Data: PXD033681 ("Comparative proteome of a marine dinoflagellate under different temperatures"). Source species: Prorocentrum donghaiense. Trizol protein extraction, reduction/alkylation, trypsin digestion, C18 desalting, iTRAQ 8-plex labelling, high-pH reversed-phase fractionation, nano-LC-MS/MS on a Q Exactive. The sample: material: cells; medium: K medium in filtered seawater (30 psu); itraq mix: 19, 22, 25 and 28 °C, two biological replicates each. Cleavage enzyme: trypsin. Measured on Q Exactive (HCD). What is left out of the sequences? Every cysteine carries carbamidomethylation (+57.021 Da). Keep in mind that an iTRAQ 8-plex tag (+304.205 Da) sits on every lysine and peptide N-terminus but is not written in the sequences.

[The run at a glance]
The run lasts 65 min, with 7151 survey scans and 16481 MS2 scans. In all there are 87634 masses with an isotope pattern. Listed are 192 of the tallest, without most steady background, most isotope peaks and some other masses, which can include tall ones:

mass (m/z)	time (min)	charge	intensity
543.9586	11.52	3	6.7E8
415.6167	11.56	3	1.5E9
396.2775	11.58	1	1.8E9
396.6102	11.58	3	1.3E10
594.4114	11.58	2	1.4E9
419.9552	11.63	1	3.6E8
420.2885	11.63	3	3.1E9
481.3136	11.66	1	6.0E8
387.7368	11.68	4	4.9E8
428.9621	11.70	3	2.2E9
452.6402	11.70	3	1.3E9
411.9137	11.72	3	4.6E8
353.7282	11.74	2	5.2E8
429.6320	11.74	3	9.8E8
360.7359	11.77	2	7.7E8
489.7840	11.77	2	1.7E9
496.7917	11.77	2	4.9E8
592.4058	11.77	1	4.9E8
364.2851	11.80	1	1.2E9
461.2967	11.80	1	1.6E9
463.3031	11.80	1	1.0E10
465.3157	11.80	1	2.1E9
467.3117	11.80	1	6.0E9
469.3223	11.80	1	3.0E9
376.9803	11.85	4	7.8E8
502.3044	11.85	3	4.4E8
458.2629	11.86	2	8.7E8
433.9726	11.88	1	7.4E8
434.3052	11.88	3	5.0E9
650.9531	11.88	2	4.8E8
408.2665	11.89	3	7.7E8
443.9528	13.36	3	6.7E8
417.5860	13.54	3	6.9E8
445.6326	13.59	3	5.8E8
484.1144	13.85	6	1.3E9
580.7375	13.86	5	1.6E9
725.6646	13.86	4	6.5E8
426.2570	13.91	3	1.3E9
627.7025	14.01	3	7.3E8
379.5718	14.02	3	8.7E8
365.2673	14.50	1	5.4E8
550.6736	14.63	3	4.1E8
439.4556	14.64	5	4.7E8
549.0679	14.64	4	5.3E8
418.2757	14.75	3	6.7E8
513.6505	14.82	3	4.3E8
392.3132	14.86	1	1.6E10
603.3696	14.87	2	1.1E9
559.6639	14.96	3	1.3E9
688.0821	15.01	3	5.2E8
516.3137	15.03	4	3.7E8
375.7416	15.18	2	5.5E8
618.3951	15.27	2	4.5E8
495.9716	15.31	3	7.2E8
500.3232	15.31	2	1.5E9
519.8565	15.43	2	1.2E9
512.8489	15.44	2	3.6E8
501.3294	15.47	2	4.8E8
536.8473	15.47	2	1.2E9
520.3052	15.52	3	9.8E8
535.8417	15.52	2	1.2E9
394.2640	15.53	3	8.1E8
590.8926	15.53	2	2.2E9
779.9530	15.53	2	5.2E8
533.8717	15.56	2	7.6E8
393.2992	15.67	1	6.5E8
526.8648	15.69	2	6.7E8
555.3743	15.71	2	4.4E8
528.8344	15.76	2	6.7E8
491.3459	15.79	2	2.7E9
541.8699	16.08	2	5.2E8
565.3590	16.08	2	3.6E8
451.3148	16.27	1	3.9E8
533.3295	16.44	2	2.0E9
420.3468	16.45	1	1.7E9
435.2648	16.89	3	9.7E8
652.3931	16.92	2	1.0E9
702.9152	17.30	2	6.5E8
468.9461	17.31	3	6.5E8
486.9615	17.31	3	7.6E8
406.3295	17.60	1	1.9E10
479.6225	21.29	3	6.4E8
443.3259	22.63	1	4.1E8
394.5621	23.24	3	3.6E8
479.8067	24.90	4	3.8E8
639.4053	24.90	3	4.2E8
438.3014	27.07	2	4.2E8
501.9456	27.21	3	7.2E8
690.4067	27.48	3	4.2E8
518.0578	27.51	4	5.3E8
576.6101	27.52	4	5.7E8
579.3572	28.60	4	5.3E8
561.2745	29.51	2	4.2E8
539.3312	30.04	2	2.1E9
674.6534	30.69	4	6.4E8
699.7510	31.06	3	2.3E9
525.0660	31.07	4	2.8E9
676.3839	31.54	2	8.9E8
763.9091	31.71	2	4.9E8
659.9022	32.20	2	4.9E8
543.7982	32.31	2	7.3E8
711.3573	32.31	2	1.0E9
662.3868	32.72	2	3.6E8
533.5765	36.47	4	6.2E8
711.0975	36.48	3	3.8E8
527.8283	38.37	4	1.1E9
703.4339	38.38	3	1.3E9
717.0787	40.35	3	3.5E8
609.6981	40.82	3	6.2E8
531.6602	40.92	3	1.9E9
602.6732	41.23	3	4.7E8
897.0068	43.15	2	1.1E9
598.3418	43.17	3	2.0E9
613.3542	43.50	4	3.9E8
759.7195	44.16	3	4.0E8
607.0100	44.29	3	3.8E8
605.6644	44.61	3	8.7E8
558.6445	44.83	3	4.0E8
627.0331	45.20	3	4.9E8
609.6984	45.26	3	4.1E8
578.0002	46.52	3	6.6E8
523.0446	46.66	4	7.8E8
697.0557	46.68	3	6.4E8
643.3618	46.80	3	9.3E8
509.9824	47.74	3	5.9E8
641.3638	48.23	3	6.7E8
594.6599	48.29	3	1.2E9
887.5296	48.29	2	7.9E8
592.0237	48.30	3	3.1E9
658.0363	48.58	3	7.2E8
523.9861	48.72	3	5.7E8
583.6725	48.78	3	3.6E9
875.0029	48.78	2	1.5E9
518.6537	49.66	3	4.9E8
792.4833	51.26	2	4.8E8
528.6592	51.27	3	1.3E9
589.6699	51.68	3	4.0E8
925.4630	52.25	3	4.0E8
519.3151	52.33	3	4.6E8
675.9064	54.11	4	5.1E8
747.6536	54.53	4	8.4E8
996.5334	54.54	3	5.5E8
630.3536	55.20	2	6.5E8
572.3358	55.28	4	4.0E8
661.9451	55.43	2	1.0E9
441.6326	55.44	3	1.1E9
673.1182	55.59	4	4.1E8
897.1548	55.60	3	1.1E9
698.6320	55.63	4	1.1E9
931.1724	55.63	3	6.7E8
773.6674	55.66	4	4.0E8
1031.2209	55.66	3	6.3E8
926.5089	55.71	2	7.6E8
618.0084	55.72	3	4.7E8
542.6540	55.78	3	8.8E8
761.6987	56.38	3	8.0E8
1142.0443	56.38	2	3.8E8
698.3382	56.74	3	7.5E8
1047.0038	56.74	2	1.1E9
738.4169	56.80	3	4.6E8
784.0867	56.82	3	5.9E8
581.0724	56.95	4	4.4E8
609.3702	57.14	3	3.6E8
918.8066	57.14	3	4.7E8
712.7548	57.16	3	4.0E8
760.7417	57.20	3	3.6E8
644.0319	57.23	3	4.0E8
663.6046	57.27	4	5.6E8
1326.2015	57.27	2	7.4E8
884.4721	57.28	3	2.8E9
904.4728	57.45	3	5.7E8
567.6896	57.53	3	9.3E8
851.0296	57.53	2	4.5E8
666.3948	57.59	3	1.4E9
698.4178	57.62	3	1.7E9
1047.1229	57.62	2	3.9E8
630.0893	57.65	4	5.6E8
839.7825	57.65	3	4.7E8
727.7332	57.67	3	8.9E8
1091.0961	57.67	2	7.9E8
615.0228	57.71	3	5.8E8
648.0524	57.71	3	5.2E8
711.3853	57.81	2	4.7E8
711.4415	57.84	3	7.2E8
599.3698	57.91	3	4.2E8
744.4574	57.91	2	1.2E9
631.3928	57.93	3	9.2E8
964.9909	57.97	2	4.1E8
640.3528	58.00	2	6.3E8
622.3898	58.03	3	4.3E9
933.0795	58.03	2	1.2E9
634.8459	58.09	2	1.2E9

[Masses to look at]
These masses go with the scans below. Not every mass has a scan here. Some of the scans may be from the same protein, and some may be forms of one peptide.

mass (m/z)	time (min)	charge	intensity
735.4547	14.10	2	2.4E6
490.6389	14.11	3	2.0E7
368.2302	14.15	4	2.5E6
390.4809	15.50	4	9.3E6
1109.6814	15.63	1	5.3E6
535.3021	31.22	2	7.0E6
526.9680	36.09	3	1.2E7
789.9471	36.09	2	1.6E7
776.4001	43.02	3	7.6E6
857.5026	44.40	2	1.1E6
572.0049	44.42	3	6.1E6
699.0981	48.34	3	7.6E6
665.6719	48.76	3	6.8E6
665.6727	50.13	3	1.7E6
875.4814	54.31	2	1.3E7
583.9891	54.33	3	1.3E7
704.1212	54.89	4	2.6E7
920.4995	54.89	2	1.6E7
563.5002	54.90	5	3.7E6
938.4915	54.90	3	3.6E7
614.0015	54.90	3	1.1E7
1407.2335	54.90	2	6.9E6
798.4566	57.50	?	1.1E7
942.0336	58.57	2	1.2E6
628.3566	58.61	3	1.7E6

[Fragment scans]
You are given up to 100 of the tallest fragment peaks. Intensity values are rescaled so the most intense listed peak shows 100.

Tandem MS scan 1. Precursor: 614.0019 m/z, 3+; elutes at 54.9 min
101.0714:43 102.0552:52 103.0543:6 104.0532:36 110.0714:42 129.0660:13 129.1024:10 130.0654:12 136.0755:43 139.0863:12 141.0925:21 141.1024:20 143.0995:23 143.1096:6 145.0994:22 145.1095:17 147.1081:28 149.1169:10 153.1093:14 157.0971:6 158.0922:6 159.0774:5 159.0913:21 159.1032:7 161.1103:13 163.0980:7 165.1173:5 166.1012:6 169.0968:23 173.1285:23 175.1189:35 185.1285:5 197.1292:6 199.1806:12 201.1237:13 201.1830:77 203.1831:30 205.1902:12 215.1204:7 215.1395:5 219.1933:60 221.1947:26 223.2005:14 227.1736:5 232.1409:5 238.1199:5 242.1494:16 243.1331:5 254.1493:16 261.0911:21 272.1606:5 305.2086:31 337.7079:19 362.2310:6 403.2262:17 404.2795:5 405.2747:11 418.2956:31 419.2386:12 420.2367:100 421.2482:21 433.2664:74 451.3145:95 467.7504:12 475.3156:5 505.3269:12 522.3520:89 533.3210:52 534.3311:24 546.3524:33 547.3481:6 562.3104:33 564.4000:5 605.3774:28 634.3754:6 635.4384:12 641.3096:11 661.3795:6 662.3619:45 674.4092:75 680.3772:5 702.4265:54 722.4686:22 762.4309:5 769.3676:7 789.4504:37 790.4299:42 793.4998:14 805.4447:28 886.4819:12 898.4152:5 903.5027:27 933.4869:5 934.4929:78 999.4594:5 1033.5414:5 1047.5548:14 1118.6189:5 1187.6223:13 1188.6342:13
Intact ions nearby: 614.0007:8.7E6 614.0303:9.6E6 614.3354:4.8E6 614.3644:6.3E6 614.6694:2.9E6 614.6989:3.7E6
Possible identities:
1. DLEQFNSPALFVR, firm, 99%
Marked peaks: 420.2367 = b1; 702.4265 = y6; 533.3210 = b2; 102.0552 = Imm-E; 662.3619 = b3; 101.0714 = Imm-Q; 790.4299 = b4; 789.4504 = y7; 175.1189 = y1; 305.2086 = whole tag; 605.3774 = y5; 903.5027 = y8; 534.3311 = y4; 421.2482 = y3; 886.4819 = y8-NH3; 505.3269 = a2; 634.3754 = a3; 158.0922 = y1-NH3; 762.4309 = a4; 1033.5414 = b6-H2O
Probably co-isolated: GAEVQILLGTYTEQGTNHGR (4+, m/z 612.82): 232.1409 = y2; 433.2664 = b2; 562.3104 = b3; 641.3096 = y6; 661.3795 = b4; 769.3676 = y7; 999.4594 = y9

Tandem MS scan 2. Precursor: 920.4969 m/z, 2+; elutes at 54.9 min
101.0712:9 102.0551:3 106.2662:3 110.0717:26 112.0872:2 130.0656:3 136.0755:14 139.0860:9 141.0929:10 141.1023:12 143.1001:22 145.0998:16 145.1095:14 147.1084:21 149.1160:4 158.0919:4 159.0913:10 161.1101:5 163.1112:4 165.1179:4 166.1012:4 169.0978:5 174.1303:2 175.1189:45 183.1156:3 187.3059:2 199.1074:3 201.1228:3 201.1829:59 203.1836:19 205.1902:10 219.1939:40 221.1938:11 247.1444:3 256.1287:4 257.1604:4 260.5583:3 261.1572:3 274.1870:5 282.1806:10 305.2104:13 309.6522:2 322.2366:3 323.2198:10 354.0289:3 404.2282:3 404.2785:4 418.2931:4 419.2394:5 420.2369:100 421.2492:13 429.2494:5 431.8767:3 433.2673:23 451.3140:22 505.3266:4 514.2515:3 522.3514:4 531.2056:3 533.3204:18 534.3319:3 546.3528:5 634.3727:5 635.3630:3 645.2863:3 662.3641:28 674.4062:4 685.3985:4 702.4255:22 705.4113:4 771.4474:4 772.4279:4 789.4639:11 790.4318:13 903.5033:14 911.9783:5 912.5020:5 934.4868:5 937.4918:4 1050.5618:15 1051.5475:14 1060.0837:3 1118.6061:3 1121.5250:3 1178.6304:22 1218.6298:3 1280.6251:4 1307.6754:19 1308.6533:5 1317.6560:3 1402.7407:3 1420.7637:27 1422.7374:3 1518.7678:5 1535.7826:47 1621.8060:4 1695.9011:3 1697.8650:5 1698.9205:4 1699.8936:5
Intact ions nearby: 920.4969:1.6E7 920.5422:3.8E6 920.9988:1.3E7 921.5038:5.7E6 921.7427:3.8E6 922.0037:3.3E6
The same neutral mass as scan 1, at another charge and at about the same time. Shared peaks include scan 1's b3, b4, y1, y3, y4, y6, y7 and y8.
Possible identities:
1. DLEQFNSPALFVR, firm, 99%
Marked peaks: 420.2369 = b1; 175.1189 = y1; 662.3641 = b3; 1420.7637 = y12; 702.4255 = y6; 1178.6304 = y10; 1307.6754 = y11; 533.3204 = b2; 1050.5618 = y9; 1051.5475 = b6; 903.5033 = y8; 305.2104 = whole tag; 790.4318 = b4; 421.2492 = y3; 141.1023 = int PA-CO; 789.4639 = y7; 282.1806 = int PAL; 101.0712 = Imm-Q; 634.3727 = a3; 911.9783 = prec-NH3 2+; 169.0978 = int PA; 429.2494 = int PALF; 274.1870 = y2; 937.4918 = b5; 685.3985 = y6-NH3; 257.1604 = y2-NH3; 256.1287 = int SPA; 771.4474 = y7-H2O; 772.4279 = b4-H2O; 158.0919 = y1-NH3; 505.3266 = a2; 247.1444 = int FV; 1121.5250 = b7-NH3; 534.3319 = y4; 102.0551 = Imm-E; 1402.7407 = b10-NH3; 404.2282 = y3-NH3; 261.1572 = int LF; 112.0872 = Imm-R-NH3

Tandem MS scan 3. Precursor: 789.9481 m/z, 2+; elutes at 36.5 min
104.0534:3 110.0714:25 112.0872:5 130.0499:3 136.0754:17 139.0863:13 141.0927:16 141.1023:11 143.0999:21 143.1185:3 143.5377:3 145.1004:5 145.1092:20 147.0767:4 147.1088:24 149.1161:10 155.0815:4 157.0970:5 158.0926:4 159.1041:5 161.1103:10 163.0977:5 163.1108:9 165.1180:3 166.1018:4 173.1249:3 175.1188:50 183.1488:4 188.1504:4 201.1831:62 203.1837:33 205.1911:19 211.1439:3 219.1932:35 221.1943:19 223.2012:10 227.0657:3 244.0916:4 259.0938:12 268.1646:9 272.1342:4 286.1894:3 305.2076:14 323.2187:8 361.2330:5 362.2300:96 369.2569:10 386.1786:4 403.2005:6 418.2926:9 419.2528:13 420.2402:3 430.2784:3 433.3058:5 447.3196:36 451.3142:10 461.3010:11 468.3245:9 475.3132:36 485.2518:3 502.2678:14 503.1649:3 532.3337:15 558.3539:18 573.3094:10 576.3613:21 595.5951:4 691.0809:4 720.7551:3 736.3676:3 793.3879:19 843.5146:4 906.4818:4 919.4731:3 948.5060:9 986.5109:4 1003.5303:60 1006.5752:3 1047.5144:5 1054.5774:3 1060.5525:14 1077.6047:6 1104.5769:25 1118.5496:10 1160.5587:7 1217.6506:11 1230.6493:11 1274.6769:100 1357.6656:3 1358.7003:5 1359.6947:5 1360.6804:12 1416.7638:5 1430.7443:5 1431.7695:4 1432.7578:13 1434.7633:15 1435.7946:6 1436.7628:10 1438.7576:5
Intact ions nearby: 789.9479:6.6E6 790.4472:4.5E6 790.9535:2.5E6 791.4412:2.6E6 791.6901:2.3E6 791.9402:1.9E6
Possible identities:
1. GITPLGYAVGGNR, firm, 99%
Marked peaks: 362.2300 = b1; 1003.5303 = y10; 175.1188 = y1; 475.3132 = b2; 447.3196 = a2; 1104.5769 = y11; 576.3613 = b3; 793.3879 = y8; 558.3539 = b3-H2O; 136.0754 = Imm-Y; 305.2076 = whole tag; 502.2678 = y5; 1217.6506 = y12; 573.3094 = y6; 268.1646 = int PLG; 403.2005 = y4; 1077.6047 = b8; 112.0872 = Imm-R-NH3; 843.5146 = b6; 386.1786 = y4-NH3; 158.0926 = y1-NH3; 272.1342 = y2-NH3; 1006.5752 = b7; 736.3676 = y7

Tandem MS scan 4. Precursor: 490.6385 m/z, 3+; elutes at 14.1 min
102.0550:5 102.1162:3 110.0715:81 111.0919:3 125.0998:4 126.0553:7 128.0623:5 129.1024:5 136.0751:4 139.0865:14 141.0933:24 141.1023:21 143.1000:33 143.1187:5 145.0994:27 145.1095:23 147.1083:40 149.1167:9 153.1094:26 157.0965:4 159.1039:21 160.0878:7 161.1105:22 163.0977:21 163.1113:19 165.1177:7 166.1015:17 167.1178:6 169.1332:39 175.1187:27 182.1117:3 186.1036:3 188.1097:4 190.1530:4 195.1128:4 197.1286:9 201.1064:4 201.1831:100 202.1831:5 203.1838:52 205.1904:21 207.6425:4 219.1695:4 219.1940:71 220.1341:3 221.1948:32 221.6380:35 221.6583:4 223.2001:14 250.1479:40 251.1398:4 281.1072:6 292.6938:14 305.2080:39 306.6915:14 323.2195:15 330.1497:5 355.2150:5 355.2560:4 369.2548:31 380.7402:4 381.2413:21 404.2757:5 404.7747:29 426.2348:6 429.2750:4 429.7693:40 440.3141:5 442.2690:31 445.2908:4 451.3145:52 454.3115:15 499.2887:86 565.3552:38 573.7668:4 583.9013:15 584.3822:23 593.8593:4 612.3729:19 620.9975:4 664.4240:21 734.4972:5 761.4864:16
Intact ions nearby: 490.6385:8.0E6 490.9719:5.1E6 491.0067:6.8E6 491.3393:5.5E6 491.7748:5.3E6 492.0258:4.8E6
Possible identities:
1. HGIPPVNK, firm, 99%
Marked peaks: 499.2887 = b2; 110.0715 = Imm-H; 451.3145 = y1; 250.1479 = b2 2+; 429.7693 = y5 2+; 305.2080 = whole tag; 565.3552 = y2; 221.6380 = b1 2+; 442.2690 = b1; 584.3822 = a3; 381.2413 = y4 2+; 664.4240 = y3; 612.3729 = b3; 306.6915 = b3 2+; 355.2150 = b4 2+

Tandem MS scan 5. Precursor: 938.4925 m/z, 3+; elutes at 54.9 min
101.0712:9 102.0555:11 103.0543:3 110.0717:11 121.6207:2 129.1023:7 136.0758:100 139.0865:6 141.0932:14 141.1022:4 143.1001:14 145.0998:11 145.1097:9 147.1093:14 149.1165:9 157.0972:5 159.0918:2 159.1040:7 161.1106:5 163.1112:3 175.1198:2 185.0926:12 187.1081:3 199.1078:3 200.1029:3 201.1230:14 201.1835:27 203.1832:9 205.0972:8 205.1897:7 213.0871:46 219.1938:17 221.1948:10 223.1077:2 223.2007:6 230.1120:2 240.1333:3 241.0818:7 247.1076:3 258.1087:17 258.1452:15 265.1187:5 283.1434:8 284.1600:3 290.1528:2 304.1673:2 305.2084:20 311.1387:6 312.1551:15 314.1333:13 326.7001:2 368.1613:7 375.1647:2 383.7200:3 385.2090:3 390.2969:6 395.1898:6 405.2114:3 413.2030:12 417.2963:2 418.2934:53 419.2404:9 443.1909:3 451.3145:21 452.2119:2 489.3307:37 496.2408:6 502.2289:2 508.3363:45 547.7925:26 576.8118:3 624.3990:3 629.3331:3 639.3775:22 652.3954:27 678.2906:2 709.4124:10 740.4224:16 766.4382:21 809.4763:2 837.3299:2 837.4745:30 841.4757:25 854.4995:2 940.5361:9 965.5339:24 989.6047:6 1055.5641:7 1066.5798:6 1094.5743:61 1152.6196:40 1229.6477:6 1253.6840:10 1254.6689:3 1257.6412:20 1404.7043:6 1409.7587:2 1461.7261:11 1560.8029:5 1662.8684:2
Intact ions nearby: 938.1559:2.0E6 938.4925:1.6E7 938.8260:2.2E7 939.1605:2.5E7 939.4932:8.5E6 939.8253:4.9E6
Possible identities:
1. IAYGGAQEYFGVTPDVTTMGK, firm, 99%
Marked peaks: 136.0758 = Imm-Y; 1094.5743 = b8; 418.2934 = b1; 213.0871 = int PD; 508.3363 = y2; 1152.6196 = y8; 489.3307 = b2; 837.4745 = b6; 652.3954 = b3; 841.4757 = y5; 965.5339 = b7; 639.3775 = y3; 451.3145 = y1; 766.4382 = b5; 1257.6412 = b9; 258.1087 = int QE; 740.4224 = y4; 258.1452 = int GVT; 312.1551 = int PDV; 201.1230 = int VT; 314.1333 = int TPD; 185.0926 = int PD-CO; 413.2030 = int VTPD; 102.0555 = Imm-E; 1461.7261 = b11; 709.4124 = b4; 1253.6840 = y9; 940.5361 = y6; 101.0712 = Imm-Q; 205.0972 = int FG; 283.1434 = int YF-CO; 368.1613 = int YFG; 1055.5641 = y7; 129.1023 = int GV-CO; 390.2969 = a1; 1066.5798 = a8; 311.1387 = int YF; 1229.6477 = a9; 1404.7043 = b10; 157.0972 = int GV; 1560.8029 = b12; 200.1029 = int AQ; 405.2114 = int FGVT; 624.3990 = a3; 199.1078 = int TP; 240.1333 = int GVT-H2O; 576.8118 = y8 2+; 1409.7587 = y11; 230.1120 = int QE-CO; 809.4763 = a6

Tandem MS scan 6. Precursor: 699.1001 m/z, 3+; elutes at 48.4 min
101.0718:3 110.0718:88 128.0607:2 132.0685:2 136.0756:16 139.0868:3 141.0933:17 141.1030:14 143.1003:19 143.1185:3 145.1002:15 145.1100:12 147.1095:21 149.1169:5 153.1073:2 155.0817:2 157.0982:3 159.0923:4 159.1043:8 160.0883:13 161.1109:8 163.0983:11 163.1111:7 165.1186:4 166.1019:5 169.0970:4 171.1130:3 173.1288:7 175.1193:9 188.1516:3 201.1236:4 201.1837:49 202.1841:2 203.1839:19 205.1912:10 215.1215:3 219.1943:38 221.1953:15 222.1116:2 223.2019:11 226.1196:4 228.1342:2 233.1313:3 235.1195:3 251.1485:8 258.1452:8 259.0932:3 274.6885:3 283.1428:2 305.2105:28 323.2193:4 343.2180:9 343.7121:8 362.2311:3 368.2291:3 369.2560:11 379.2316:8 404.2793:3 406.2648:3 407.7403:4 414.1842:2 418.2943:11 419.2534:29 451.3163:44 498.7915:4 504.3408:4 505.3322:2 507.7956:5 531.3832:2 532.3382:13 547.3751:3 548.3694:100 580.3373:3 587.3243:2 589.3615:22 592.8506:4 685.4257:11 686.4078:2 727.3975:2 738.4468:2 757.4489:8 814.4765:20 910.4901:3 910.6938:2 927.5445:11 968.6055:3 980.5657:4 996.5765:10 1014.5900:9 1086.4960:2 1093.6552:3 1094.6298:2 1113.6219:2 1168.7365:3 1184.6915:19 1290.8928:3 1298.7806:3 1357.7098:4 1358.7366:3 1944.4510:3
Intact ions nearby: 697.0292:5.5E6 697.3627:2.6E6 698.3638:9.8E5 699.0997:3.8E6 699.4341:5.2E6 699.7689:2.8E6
Possible identities:
1. NLGPAGISIGILHPK, firm, 99%
Marked peaks: 548.3694 = y2; 110.0718 = Imm-H; 451.3163 = y1; 419.2534 = b1; 305.2105 = whole tag; 589.3615 = b3; 814.4765 = b6; 1184.6915 = b10; 141.1030 = int PA-CO; 532.3382 = b2; 927.5445 = b7; 685.4257 = y3; 996.5765 = b8-H2O; 1014.5900 = b8; 343.2180 = y3 2+; 251.1485 = int LH; 258.1452 = int GIS; 757.4489 = b5; 173.1288 = int IS-CO; 201.1236 = int IS; 504.3408 = a2; 169.0970 = int PA; 226.1196 = int GPA; 235.1195 = int HP; 143.1185 = int LG-CO; 968.6055 = y6; 274.6885 = y2 2+; 1168.7365 = y8; 171.1130 = int LG; 686.4078 = b4; 155.0817 = int GP

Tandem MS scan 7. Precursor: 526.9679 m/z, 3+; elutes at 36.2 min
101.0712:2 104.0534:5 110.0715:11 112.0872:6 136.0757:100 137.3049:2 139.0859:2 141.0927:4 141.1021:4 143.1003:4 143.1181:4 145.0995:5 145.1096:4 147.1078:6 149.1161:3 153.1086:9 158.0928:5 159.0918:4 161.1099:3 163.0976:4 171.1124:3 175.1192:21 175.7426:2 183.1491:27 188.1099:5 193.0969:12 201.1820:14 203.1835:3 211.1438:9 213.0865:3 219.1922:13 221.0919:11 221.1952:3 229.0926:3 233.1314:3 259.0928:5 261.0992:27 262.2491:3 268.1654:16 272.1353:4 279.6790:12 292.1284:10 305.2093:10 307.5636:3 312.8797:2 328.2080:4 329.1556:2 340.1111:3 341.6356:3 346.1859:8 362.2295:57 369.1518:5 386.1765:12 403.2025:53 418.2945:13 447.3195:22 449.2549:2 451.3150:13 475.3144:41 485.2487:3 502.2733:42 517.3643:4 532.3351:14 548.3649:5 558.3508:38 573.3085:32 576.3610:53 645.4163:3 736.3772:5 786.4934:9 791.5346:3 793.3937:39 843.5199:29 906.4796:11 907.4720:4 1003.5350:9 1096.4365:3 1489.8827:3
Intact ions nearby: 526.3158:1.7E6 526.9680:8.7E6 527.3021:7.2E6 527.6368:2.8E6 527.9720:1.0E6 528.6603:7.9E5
Same neutral mass as scan 3, in a different charge state and at about the same time. Recurring here: scan 3's b6, y1, y4, y5, y6, y7, y8 and y10.
Possible identities:
1. GITPLGYAVGGNR, firm, 99%
Marked peaks: 136.0757 = Imm-Y; 362.2295 = b1; 403.2025 = y4; 576.3610 = b3; 502.2733 = y5; 475.3144 = b2; 793.3937 = y8; 558.3508 = b3-H2O; 573.3085 = y6; 843.5199 = b6; 183.1491 = int PL-CO; 447.3195 = a2; 175.1192 = y1; 268.1654 = int PLG; 193.0969 = int GY-CO; 386.1765 = y4-NH3; 906.4796 = y9; 221.0919 = int GY; 292.1284 = int GYA; 305.2093 = whole tag; 786.4934 = b5; 211.1438 = int PL; 1003.5350 = y10; 346.1859 = y3; 112.0872 = Imm-R-NH3; 158.0928 = y1-NH3; 736.3772 = y7; 548.3649 = a3; 272.1353 = y2-NH3; 143.1181 = int LG-CO; 229.0926 = int GGN; 171.1124 = int LG; 485.2487 = y5-NH3; 329.1556 = y3-NH3

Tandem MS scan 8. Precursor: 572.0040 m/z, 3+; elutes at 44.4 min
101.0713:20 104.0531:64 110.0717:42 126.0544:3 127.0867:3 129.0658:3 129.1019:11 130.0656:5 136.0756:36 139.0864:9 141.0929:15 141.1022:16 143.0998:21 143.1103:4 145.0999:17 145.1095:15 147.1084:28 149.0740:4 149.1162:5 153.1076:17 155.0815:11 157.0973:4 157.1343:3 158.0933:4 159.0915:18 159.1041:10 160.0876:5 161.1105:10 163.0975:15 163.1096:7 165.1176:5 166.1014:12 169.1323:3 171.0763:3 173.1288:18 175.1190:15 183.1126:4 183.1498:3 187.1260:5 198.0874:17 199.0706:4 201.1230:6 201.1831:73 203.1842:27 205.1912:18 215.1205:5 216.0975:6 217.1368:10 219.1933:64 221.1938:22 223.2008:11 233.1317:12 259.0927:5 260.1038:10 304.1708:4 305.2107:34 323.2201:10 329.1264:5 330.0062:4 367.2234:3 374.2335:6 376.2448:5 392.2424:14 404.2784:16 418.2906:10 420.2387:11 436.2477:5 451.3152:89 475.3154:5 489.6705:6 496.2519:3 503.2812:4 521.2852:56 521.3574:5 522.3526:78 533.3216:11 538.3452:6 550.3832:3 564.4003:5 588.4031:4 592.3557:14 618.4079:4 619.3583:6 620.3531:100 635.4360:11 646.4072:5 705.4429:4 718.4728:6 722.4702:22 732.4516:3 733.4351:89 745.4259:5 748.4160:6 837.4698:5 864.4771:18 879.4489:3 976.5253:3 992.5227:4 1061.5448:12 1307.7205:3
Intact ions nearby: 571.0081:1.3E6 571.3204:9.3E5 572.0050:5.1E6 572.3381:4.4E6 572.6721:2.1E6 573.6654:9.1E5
Possible identities:
1. LGDGTEISLAK selected as M+2, good, 90%
Marked peaks: 451.3152 = y1; 522.3526 = y2; 305.2107 = whole tag; 722.4702 = y4; 635.4360 = y3; 533.3216 = y7 2+; 418.2906 = b1; 619.3583 = y9 2+; 748.4160 = b5; 475.3154 = b2; 618.4079 = y3-NH3; 705.4429 = y4-NH3

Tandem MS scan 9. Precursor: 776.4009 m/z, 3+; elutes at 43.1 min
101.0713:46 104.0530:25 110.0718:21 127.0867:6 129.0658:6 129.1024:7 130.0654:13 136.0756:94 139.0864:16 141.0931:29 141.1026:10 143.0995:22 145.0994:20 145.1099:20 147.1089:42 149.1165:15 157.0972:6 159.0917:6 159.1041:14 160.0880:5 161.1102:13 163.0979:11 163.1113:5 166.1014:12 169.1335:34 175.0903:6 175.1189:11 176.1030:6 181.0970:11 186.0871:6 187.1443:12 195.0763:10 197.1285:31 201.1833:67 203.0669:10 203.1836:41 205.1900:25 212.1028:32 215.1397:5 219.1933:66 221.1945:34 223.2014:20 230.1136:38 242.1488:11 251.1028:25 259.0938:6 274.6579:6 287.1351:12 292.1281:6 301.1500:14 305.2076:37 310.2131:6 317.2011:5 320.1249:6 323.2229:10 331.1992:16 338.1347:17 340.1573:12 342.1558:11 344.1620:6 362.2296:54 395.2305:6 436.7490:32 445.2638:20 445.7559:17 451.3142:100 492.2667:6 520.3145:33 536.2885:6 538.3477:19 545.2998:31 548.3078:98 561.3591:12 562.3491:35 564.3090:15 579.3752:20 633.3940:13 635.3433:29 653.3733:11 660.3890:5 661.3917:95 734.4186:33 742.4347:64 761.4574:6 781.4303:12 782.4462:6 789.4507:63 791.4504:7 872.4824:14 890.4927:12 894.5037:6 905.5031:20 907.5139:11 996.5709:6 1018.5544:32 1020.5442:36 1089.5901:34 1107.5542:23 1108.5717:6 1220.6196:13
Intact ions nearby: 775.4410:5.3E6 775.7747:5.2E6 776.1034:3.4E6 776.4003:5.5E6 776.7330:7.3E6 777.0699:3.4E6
Possible identities:
1. GWLQTQAM[Oxidation]SDFYQK, firm, 99%
Marked peaks: 451.3142 = y1; 548.3078 = b2; 661.3917 = b3; 136.0756 = Imm-Y; 742.4347 = y3; 789.4507 = b4; 362.2296 = b1; 101.0713 = Imm-Q; 305.2076 = whole tag; 562.3491 = y2-NH3; 1089.5901 = b7; 520.3145 = a2; 1018.5544 = b6; 104.0530 = Imm-M; 579.3752 = y2; 872.4824 = b5-H2O; 301.1500 = int TQA; 633.3940 = a3; 561.3591 = y2-H2O; 890.4927 = b5; 159.0917 = Imm-W; 761.4574 = a4

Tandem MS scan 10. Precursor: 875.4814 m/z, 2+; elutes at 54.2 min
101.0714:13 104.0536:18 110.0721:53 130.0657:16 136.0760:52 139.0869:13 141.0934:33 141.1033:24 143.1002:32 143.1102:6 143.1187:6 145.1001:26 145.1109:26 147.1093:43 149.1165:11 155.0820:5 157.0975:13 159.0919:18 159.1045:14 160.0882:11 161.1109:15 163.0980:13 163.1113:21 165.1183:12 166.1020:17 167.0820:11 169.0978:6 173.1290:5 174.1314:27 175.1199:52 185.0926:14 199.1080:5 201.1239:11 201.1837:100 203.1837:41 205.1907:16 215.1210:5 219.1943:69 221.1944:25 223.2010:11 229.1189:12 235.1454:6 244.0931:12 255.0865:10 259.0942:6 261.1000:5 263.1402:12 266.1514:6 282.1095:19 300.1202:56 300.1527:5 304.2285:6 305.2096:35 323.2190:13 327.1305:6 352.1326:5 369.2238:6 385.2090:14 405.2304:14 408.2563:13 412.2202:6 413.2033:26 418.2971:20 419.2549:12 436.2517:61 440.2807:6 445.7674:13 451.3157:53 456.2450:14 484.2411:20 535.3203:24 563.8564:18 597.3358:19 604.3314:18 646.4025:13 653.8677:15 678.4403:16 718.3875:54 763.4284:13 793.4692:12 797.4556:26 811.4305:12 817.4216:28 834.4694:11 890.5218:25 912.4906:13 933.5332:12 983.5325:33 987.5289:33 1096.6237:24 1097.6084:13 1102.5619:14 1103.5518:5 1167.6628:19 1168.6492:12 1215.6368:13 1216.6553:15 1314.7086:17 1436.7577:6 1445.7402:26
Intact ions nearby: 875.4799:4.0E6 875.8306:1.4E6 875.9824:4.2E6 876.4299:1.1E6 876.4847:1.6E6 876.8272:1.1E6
Possible identities:
1. MVIDAVPSVEMVR, firm, 99%
Marked peaks: 436.2517 = b1; 175.1199 = y1; 305.2096 = whole tag; 987.5289 = y9; 817.4216 = y7; 535.3203 = b2; 104.0536 = Imm-M; 1314.7086 = y12; 405.2304 = y3; 1102.5619 = y10; 408.2563 = a1; 763.4284 = b4; 1215.6368 = y11; 933.5332 = b6; 834.4694 = b5

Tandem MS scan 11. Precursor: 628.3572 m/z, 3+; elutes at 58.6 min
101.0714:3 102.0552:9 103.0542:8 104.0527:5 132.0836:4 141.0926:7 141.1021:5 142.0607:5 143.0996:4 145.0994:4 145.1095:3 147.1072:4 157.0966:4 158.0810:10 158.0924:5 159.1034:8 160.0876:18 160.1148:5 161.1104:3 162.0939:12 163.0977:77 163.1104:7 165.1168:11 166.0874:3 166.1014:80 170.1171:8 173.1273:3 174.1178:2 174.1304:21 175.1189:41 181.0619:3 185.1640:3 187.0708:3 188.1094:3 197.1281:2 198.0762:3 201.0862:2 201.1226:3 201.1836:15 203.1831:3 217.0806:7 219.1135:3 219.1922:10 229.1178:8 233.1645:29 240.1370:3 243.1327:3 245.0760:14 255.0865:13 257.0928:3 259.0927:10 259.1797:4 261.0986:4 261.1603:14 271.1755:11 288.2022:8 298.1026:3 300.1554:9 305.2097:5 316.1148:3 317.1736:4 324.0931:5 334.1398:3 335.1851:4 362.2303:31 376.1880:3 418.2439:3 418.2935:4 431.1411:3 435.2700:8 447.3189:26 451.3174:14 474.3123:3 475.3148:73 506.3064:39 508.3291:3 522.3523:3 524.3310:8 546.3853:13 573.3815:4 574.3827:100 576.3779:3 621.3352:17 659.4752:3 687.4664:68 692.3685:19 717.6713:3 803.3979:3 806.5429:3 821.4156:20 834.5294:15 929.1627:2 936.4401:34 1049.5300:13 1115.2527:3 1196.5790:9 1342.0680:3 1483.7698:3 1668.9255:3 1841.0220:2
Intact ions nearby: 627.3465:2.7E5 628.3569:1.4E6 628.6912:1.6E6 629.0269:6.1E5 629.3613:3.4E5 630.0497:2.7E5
Possible identities:
1. GLVLFIDEADAFLR, firm, 99%
Marked peaks: 574.3827 = b3; 475.3148 = b2; 687.4664 = b4; 175.1189 = y1; 506.3064 = y4; 936.4401 = y8; 362.2303 = b1; 233.1645 = int LF-CO; 447.3189 = a2; 821.4156 = y7; 692.3685 = y6; 621.3352 = y5; 834.5294 = b5; 261.1603 = int LF; 245.0760 = int DE; 1049.5300 = y9; 546.3853 = a3; 271.1755 = y2-NH3; 1196.5790 = y10; 102.0552 = Imm-E; 435.2700 = y3; 288.2022 = y2; 229.1178 = int ID; 217.0806 = int DE-CO; 158.0924 = y1-NH3; 305.2097 = whole tag; 806.5429 = a5; 316.1148 = int DEA; 298.1026 = int DEA-H2O; 659.4752 = a4; 431.1411 = int DEAD; 201.1226 = int ID-CO; 334.1398 = int DAF; 376.1880 = int FID; 219.1135 = int AF; 803.3979 = y7-H2O; 418.2439 = y3-NH3; 187.0708 = int AD; 201.0862 = int EA

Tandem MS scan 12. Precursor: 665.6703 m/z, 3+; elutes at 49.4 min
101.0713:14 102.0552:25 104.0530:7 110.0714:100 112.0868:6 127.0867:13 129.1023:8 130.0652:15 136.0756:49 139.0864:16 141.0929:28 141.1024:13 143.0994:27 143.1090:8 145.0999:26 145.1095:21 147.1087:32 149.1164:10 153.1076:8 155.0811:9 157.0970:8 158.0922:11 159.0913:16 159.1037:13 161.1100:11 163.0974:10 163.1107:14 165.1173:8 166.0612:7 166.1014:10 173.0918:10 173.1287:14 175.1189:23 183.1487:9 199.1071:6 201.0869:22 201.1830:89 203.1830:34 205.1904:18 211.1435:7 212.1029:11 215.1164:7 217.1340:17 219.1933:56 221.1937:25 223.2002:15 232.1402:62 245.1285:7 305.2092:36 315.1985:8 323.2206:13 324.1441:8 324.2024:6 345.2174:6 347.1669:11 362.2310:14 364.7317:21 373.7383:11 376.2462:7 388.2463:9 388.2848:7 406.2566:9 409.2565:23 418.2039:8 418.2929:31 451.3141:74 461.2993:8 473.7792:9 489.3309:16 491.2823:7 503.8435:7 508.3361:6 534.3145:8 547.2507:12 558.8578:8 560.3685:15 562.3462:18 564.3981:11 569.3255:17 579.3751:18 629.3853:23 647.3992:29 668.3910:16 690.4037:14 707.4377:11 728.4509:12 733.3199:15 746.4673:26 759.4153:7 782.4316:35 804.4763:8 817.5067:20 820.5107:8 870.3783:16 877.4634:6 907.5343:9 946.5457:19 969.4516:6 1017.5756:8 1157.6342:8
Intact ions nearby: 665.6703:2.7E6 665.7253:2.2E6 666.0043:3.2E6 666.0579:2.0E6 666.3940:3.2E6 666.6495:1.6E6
Possible identities:
1. TYVNPFVHWEAN[Deamidated]GR, firm, 99%
Marked peaks: 110.0714 = Imm-H; 232.1402 = y2; 136.0756 = Imm-Y; 782.4316 = b4; 102.0552 = Imm-E; 175.1189 = y1; 569.3255 = b2; 870.3783 = y7; 668.3910 = b3; 159.0913 = Imm-W; 733.3199 = y6; 547.2507 = y5; 347.1669 = y3; 158.0922 = y1-NH3; 406.2566 = b1; 418.2039 = y4; 215.1164 = y2-NH3; 112.0868 = Imm-R-NH3; 969.4516 = y8

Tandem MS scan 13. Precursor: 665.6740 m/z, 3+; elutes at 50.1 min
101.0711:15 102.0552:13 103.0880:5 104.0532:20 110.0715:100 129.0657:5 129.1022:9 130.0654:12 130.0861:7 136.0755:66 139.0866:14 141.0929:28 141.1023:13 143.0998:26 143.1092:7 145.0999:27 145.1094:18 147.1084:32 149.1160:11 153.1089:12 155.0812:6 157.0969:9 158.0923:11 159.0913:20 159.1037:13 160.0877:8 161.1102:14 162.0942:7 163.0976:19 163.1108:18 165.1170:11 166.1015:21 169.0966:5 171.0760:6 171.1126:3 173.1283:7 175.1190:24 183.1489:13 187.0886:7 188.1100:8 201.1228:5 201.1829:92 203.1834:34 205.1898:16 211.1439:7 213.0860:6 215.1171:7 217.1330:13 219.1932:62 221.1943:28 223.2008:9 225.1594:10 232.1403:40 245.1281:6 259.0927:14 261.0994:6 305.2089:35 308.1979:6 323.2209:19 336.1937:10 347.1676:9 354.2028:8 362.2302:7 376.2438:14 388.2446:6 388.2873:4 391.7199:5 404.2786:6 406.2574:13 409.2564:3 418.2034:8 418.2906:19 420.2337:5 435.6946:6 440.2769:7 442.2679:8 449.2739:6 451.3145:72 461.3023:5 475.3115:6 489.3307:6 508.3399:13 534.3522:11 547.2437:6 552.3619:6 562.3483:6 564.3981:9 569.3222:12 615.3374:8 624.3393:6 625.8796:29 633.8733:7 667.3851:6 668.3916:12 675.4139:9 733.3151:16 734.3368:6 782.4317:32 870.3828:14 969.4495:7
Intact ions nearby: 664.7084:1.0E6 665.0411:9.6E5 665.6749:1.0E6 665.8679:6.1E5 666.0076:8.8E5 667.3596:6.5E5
The same precursor as scan 12. Shared peaks include scan 12's y1, y2, y3, y4, y5, y6, y7 and y8.
Possible identities:
1. TYVNPFVHWEAN[Deamidated]GR, firm, 99%
Marked peaks: 110.0715 = Imm-H; 136.0755 = Imm-Y; 232.1403 = y2; 305.2089 = whole tag; 782.4317 = b4; 175.1190 = y1; 159.0913 = Imm-W; 733.3151 = y6; 870.3828 = y7; 102.0552 = Imm-E; 406.2574 = b1; 569.3222 = b2; 668.3916 = b3; 158.0923 = y1-NH3; 347.1676 = y3; 418.2034 = y4; 215.1171 = y2-NH3; 969.4495 = y8; 435.6946 = y7 2+; 547.2437 = y5

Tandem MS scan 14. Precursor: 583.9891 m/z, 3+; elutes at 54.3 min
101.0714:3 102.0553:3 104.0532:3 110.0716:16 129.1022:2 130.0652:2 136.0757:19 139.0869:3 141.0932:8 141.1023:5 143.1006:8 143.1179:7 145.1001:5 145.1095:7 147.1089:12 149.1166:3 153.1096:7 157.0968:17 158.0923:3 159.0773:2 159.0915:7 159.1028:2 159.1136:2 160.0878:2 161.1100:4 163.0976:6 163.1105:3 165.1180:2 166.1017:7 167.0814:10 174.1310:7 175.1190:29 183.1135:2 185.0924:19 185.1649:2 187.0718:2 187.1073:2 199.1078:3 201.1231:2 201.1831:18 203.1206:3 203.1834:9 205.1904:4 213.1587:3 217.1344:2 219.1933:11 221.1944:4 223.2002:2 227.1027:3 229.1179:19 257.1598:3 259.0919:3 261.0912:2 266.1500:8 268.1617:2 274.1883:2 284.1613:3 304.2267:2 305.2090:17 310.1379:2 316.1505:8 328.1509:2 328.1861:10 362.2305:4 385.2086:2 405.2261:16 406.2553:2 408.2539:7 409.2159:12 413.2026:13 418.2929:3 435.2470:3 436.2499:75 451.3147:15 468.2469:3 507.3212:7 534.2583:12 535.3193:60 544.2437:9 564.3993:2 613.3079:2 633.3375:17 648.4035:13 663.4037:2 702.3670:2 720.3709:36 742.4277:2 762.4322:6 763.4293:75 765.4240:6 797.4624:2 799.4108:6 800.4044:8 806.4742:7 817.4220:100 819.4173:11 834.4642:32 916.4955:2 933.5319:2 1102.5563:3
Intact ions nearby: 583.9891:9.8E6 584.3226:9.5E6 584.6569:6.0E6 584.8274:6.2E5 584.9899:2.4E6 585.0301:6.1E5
Same neutral mass as scan 10, in a different charge state and at about the same time. The peaks in common include that scan's b2, b4, b5, b6, y1, y3, y7 and y10.
Possible identities:
1. MVIDAVPSVEMVR, firm, 99%
Marked peaks: 817.4220 = y7; 763.4293 = b4; 436.2499 = b1; 535.3193 = b2; 720.3709 = y6; 834.4642 = b5; 175.1190 = y1; 229.1179 = int ID; 185.0924 = int PS; 633.3375 = y5; 157.0968 = int PS-CO; 405.2261 = y3; 413.2026 = int PSVE; 648.4035 = b3; 409.2159 = y7 2+; 167.0814 = int PS-H2O; 328.1861 = int VID; 544.2437 = int PSVEM; 266.1500 = int VPS-H2O; 316.1505 = int SVE; 800.4044 = y7-NH3; 507.3212 = a2; 408.2539 = a1; 806.4742 = a5; 799.4108 = y7-H2O; 203.1206 = y3 2+; 284.1613 = int VPS; 158.0923 = y1-NH3; 213.1587 = int VI; 257.1598 = y2-NH3; 104.0532 = Imm-M; 102.0553 = Imm-E; 1102.5563 = y10; 187.1073 = int SV; 187.0718 = int DA; 274.1883 = y2; 201.1231 = int ID-CO; 916.4955 = y8; 159.0773 = int DA-CO; 261.0912 = int EM; 933.5319 = b6; 702.3670 = y6-H2O; 159.1136 = int SV-CO; 185.1649 = int VI-CO

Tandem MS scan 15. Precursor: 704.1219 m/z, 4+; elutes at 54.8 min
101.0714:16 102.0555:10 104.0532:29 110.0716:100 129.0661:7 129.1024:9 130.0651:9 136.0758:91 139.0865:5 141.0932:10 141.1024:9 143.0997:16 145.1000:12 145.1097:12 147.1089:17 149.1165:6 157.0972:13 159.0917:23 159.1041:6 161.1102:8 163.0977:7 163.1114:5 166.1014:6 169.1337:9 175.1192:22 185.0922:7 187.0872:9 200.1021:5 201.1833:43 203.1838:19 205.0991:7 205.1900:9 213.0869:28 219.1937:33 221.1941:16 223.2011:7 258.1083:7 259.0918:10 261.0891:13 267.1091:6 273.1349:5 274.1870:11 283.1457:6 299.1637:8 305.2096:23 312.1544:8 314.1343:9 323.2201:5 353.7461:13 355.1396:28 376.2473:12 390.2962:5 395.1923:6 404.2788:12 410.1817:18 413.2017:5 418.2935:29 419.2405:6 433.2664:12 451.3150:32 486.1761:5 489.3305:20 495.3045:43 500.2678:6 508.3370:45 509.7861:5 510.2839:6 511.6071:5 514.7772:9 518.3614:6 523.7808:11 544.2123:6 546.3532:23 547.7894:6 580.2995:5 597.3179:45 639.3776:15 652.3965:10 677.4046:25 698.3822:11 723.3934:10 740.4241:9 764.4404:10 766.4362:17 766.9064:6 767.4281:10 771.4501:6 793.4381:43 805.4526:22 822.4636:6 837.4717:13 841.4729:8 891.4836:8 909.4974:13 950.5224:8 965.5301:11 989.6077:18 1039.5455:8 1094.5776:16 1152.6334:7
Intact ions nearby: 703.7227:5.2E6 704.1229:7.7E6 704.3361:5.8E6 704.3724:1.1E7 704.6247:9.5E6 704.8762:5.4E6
The same neutral mass as scan 5, in a different charge state and at about the same time. Recurring here: scan 5's b6, b7, b8, y1, y2, y3, y4 and y5.
Possible identities:
1. IAYGGAQEYFGVTPDVTTMGK, firm, 99%
Marked peaks: 136.0758 = Imm-Y; 508.3370 = y2; 451.3150 = y1; 418.2935 = b1; 104.0532 = Imm-M; 305.2096 = whole tag; 489.3305 = b2; 766.4362 = b5; 101.0714 = Imm-Q; 1094.5776 = b8; 639.3776 = y3; 837.4717 = b6; 965.5301 = b7; 102.0555 = Imm-E; 652.3965 = b3; 723.3934 = y4-NH3; 740.4241 = y4; 314.1343 = int TPD; 312.1544 = int PDV; 841.4729 = y5; 413.2017 = int VTPD; 390.2962 = a1

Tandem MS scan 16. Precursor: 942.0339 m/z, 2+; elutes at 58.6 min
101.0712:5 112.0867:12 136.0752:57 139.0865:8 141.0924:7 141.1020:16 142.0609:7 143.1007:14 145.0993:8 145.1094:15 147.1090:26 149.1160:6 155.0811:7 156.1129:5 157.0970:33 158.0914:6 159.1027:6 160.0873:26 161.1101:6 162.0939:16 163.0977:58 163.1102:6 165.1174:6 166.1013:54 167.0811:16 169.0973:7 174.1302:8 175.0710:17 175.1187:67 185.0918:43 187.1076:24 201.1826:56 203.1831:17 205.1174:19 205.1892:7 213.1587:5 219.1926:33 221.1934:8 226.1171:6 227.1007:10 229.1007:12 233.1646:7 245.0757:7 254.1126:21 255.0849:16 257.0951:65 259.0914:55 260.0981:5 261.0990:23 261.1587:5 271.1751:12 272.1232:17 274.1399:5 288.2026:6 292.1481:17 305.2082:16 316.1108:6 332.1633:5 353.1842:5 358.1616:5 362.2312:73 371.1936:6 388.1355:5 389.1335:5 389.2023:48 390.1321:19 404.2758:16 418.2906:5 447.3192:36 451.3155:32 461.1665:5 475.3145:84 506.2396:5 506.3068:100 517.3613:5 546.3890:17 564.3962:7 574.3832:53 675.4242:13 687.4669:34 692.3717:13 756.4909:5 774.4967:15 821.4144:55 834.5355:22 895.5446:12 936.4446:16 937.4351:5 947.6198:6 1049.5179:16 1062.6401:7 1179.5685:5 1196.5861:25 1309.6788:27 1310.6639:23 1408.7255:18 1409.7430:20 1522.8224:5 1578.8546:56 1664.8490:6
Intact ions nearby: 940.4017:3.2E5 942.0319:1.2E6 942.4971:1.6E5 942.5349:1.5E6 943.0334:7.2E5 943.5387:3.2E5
Same neutral mass as scan 11, at another charge and at about the same time. The peaks in common include scan 11's y1, y2, y4, y6, y7, y8, y9 and y10.
Possible identities:
1. GLVLFIDEADAFLR, firm, 99%
Marked peaks: 506.3068 = y4; 475.3145 = b2; 362.2312 = b1; 175.1187 = y1; 821.4144 = y7; 574.3832 = b3; 447.3192 = a2; 687.4669 = b4; 1309.6788 = y11; 1196.5861 = y10; 834.5355 = b5; 1408.7255 = y12; 546.3890 = a3; 936.4446 = y8; 1049.5179 = y9; 692.3717 = y6; 112.0867 = Imm-R-NH3; 271.1751 = y2-NH3; 1062.6401 = b7; 158.0914 = y1-NH3; 947.6198 = b6; 316.1108 = int DEA; 288.2026 = y2; 358.1616 = int IDE; 1179.5685 = y10-NH3

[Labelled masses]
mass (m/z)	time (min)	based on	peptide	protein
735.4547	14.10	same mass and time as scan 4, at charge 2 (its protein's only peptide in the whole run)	HGIPPVNK	Uncharacterized protein (A0ABN9U3L3) (rests on one peptide)
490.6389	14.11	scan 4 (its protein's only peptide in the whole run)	HGIPPVNK	Uncharacterized protein (A0ABN9U3L3) (rests on one peptide)
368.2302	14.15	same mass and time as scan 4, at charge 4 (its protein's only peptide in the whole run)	HGIPPVNK	Uncharacterized protein (A0ABN9U3L3) (rests on one peptide)
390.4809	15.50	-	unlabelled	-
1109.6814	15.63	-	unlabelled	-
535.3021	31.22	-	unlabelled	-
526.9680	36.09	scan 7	GITPLGYAVGGNR	Ankyrin repeat domain-containing protein (A0ABN9XTP6)
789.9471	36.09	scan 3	GITPLGYAVGGNR	Ankyrin repeat domain-containing protein (A0ABN9XTP6)
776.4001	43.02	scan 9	GWLQTQAM[Oxidation]SDFYQK	Ankyrin repeat domain-containing protein (A0ABN9XTP6)
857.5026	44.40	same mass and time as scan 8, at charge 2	LGDGTEISLAK selected as M+2	Ankyrin repeat domain-containing protein (A0ABN9XTP6)
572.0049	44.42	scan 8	LGDGTEISLAK selected as M+2	Ankyrin repeat domain-containing protein (A0ABN9XTP6)
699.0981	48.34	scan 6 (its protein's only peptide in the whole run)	NLGPAGISIGILHPK	phosphoserine transaminase (A0ABN9UDH6) (rests on one peptide)
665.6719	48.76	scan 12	TYVNPFVHWEAN[Deamidated]GR	Protein transport protein SEC24 (A0ABN9TKW0)
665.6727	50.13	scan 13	TYVNPFVHWEAN[Deamidated]GR	Protein transport protein SEC24 (A0ABN9TKW0)
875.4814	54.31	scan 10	MVIDAVPSVEMVR	glutamate-1-semialdehyde 2,1-aminomutase (A0ABN9QQ86)
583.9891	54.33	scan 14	MVIDAVPSVEMVR	glutamate-1-semialdehyde 2,1-aminomutase (A0ABN9QQ86)
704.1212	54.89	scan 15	IAYGGAQEYFGVTPDVTTMGK	a variant or close relative of glutamate-1-semialdehyde 2,1-aminomutase (A0ABN9QQ86)
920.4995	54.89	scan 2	DLEQFNSPALFVR	Protein transport protein SEC24 (A0ABN9TKW0)
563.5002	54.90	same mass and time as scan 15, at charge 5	IAYGGAQEYFGVTPDVTTMGK	a variant or close relative of glutamate-1-semialdehyde 2,1-aminomutase (A0ABN9QQ86)
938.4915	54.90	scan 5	IAYGGAQEYFGVTPDVTTMGK	a variant or close relative of glutamate-1-semialdehyde 2,1-aminomutase (A0ABN9QQ86)
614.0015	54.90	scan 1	DLEQFNSPALFVR	Protein transport protein SEC24 (A0ABN9TKW0)
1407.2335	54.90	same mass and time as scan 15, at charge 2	IAYGGAQEYFGVTPDVTTMGK	a variant or close relative of glutamate-1-semialdehyde 2,1-aminomutase (A0ABN9QQ86)
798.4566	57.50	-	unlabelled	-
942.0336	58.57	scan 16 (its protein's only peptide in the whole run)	GLVLFIDEADAFLR	AAA+ ATPase domain-containing protein (A0ABN9RCV9) (rests on one peptide)
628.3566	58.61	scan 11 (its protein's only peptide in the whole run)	GLVLFIDEADAFLR	AAA+ ATPase domain-containing protein (A0ABN9RCV9) (rests on one peptide)

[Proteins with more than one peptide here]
- Scans 1, 2, 12 and 13: 2 peptides of Protein transport protein SEC24 (PCOR1329_LOCUS40085, A0ABN9TKW0, Prorocentrum cordatum). These scans cover residues 25-37 and 100-113 of its 795 residues.
- Scans 3, 7, 8 and 9: 3 peptides of Ankyrin repeat domain-containing protein (PCOR1329_LOCUS79571, A0ABN9XTP6, Prorocentrum cordatum). These scans cover residues 13-23, 61-74 and 178-190 of its 366 residues.
- Scans 5, 10, 14 and 15: 2 peptides of glutamate-1-semialdehyde 2,1-aminomutase (PCOR1329_LOCUS13405, A0ABN9QQ86, Prorocentrum cordatum) or of its close relatives.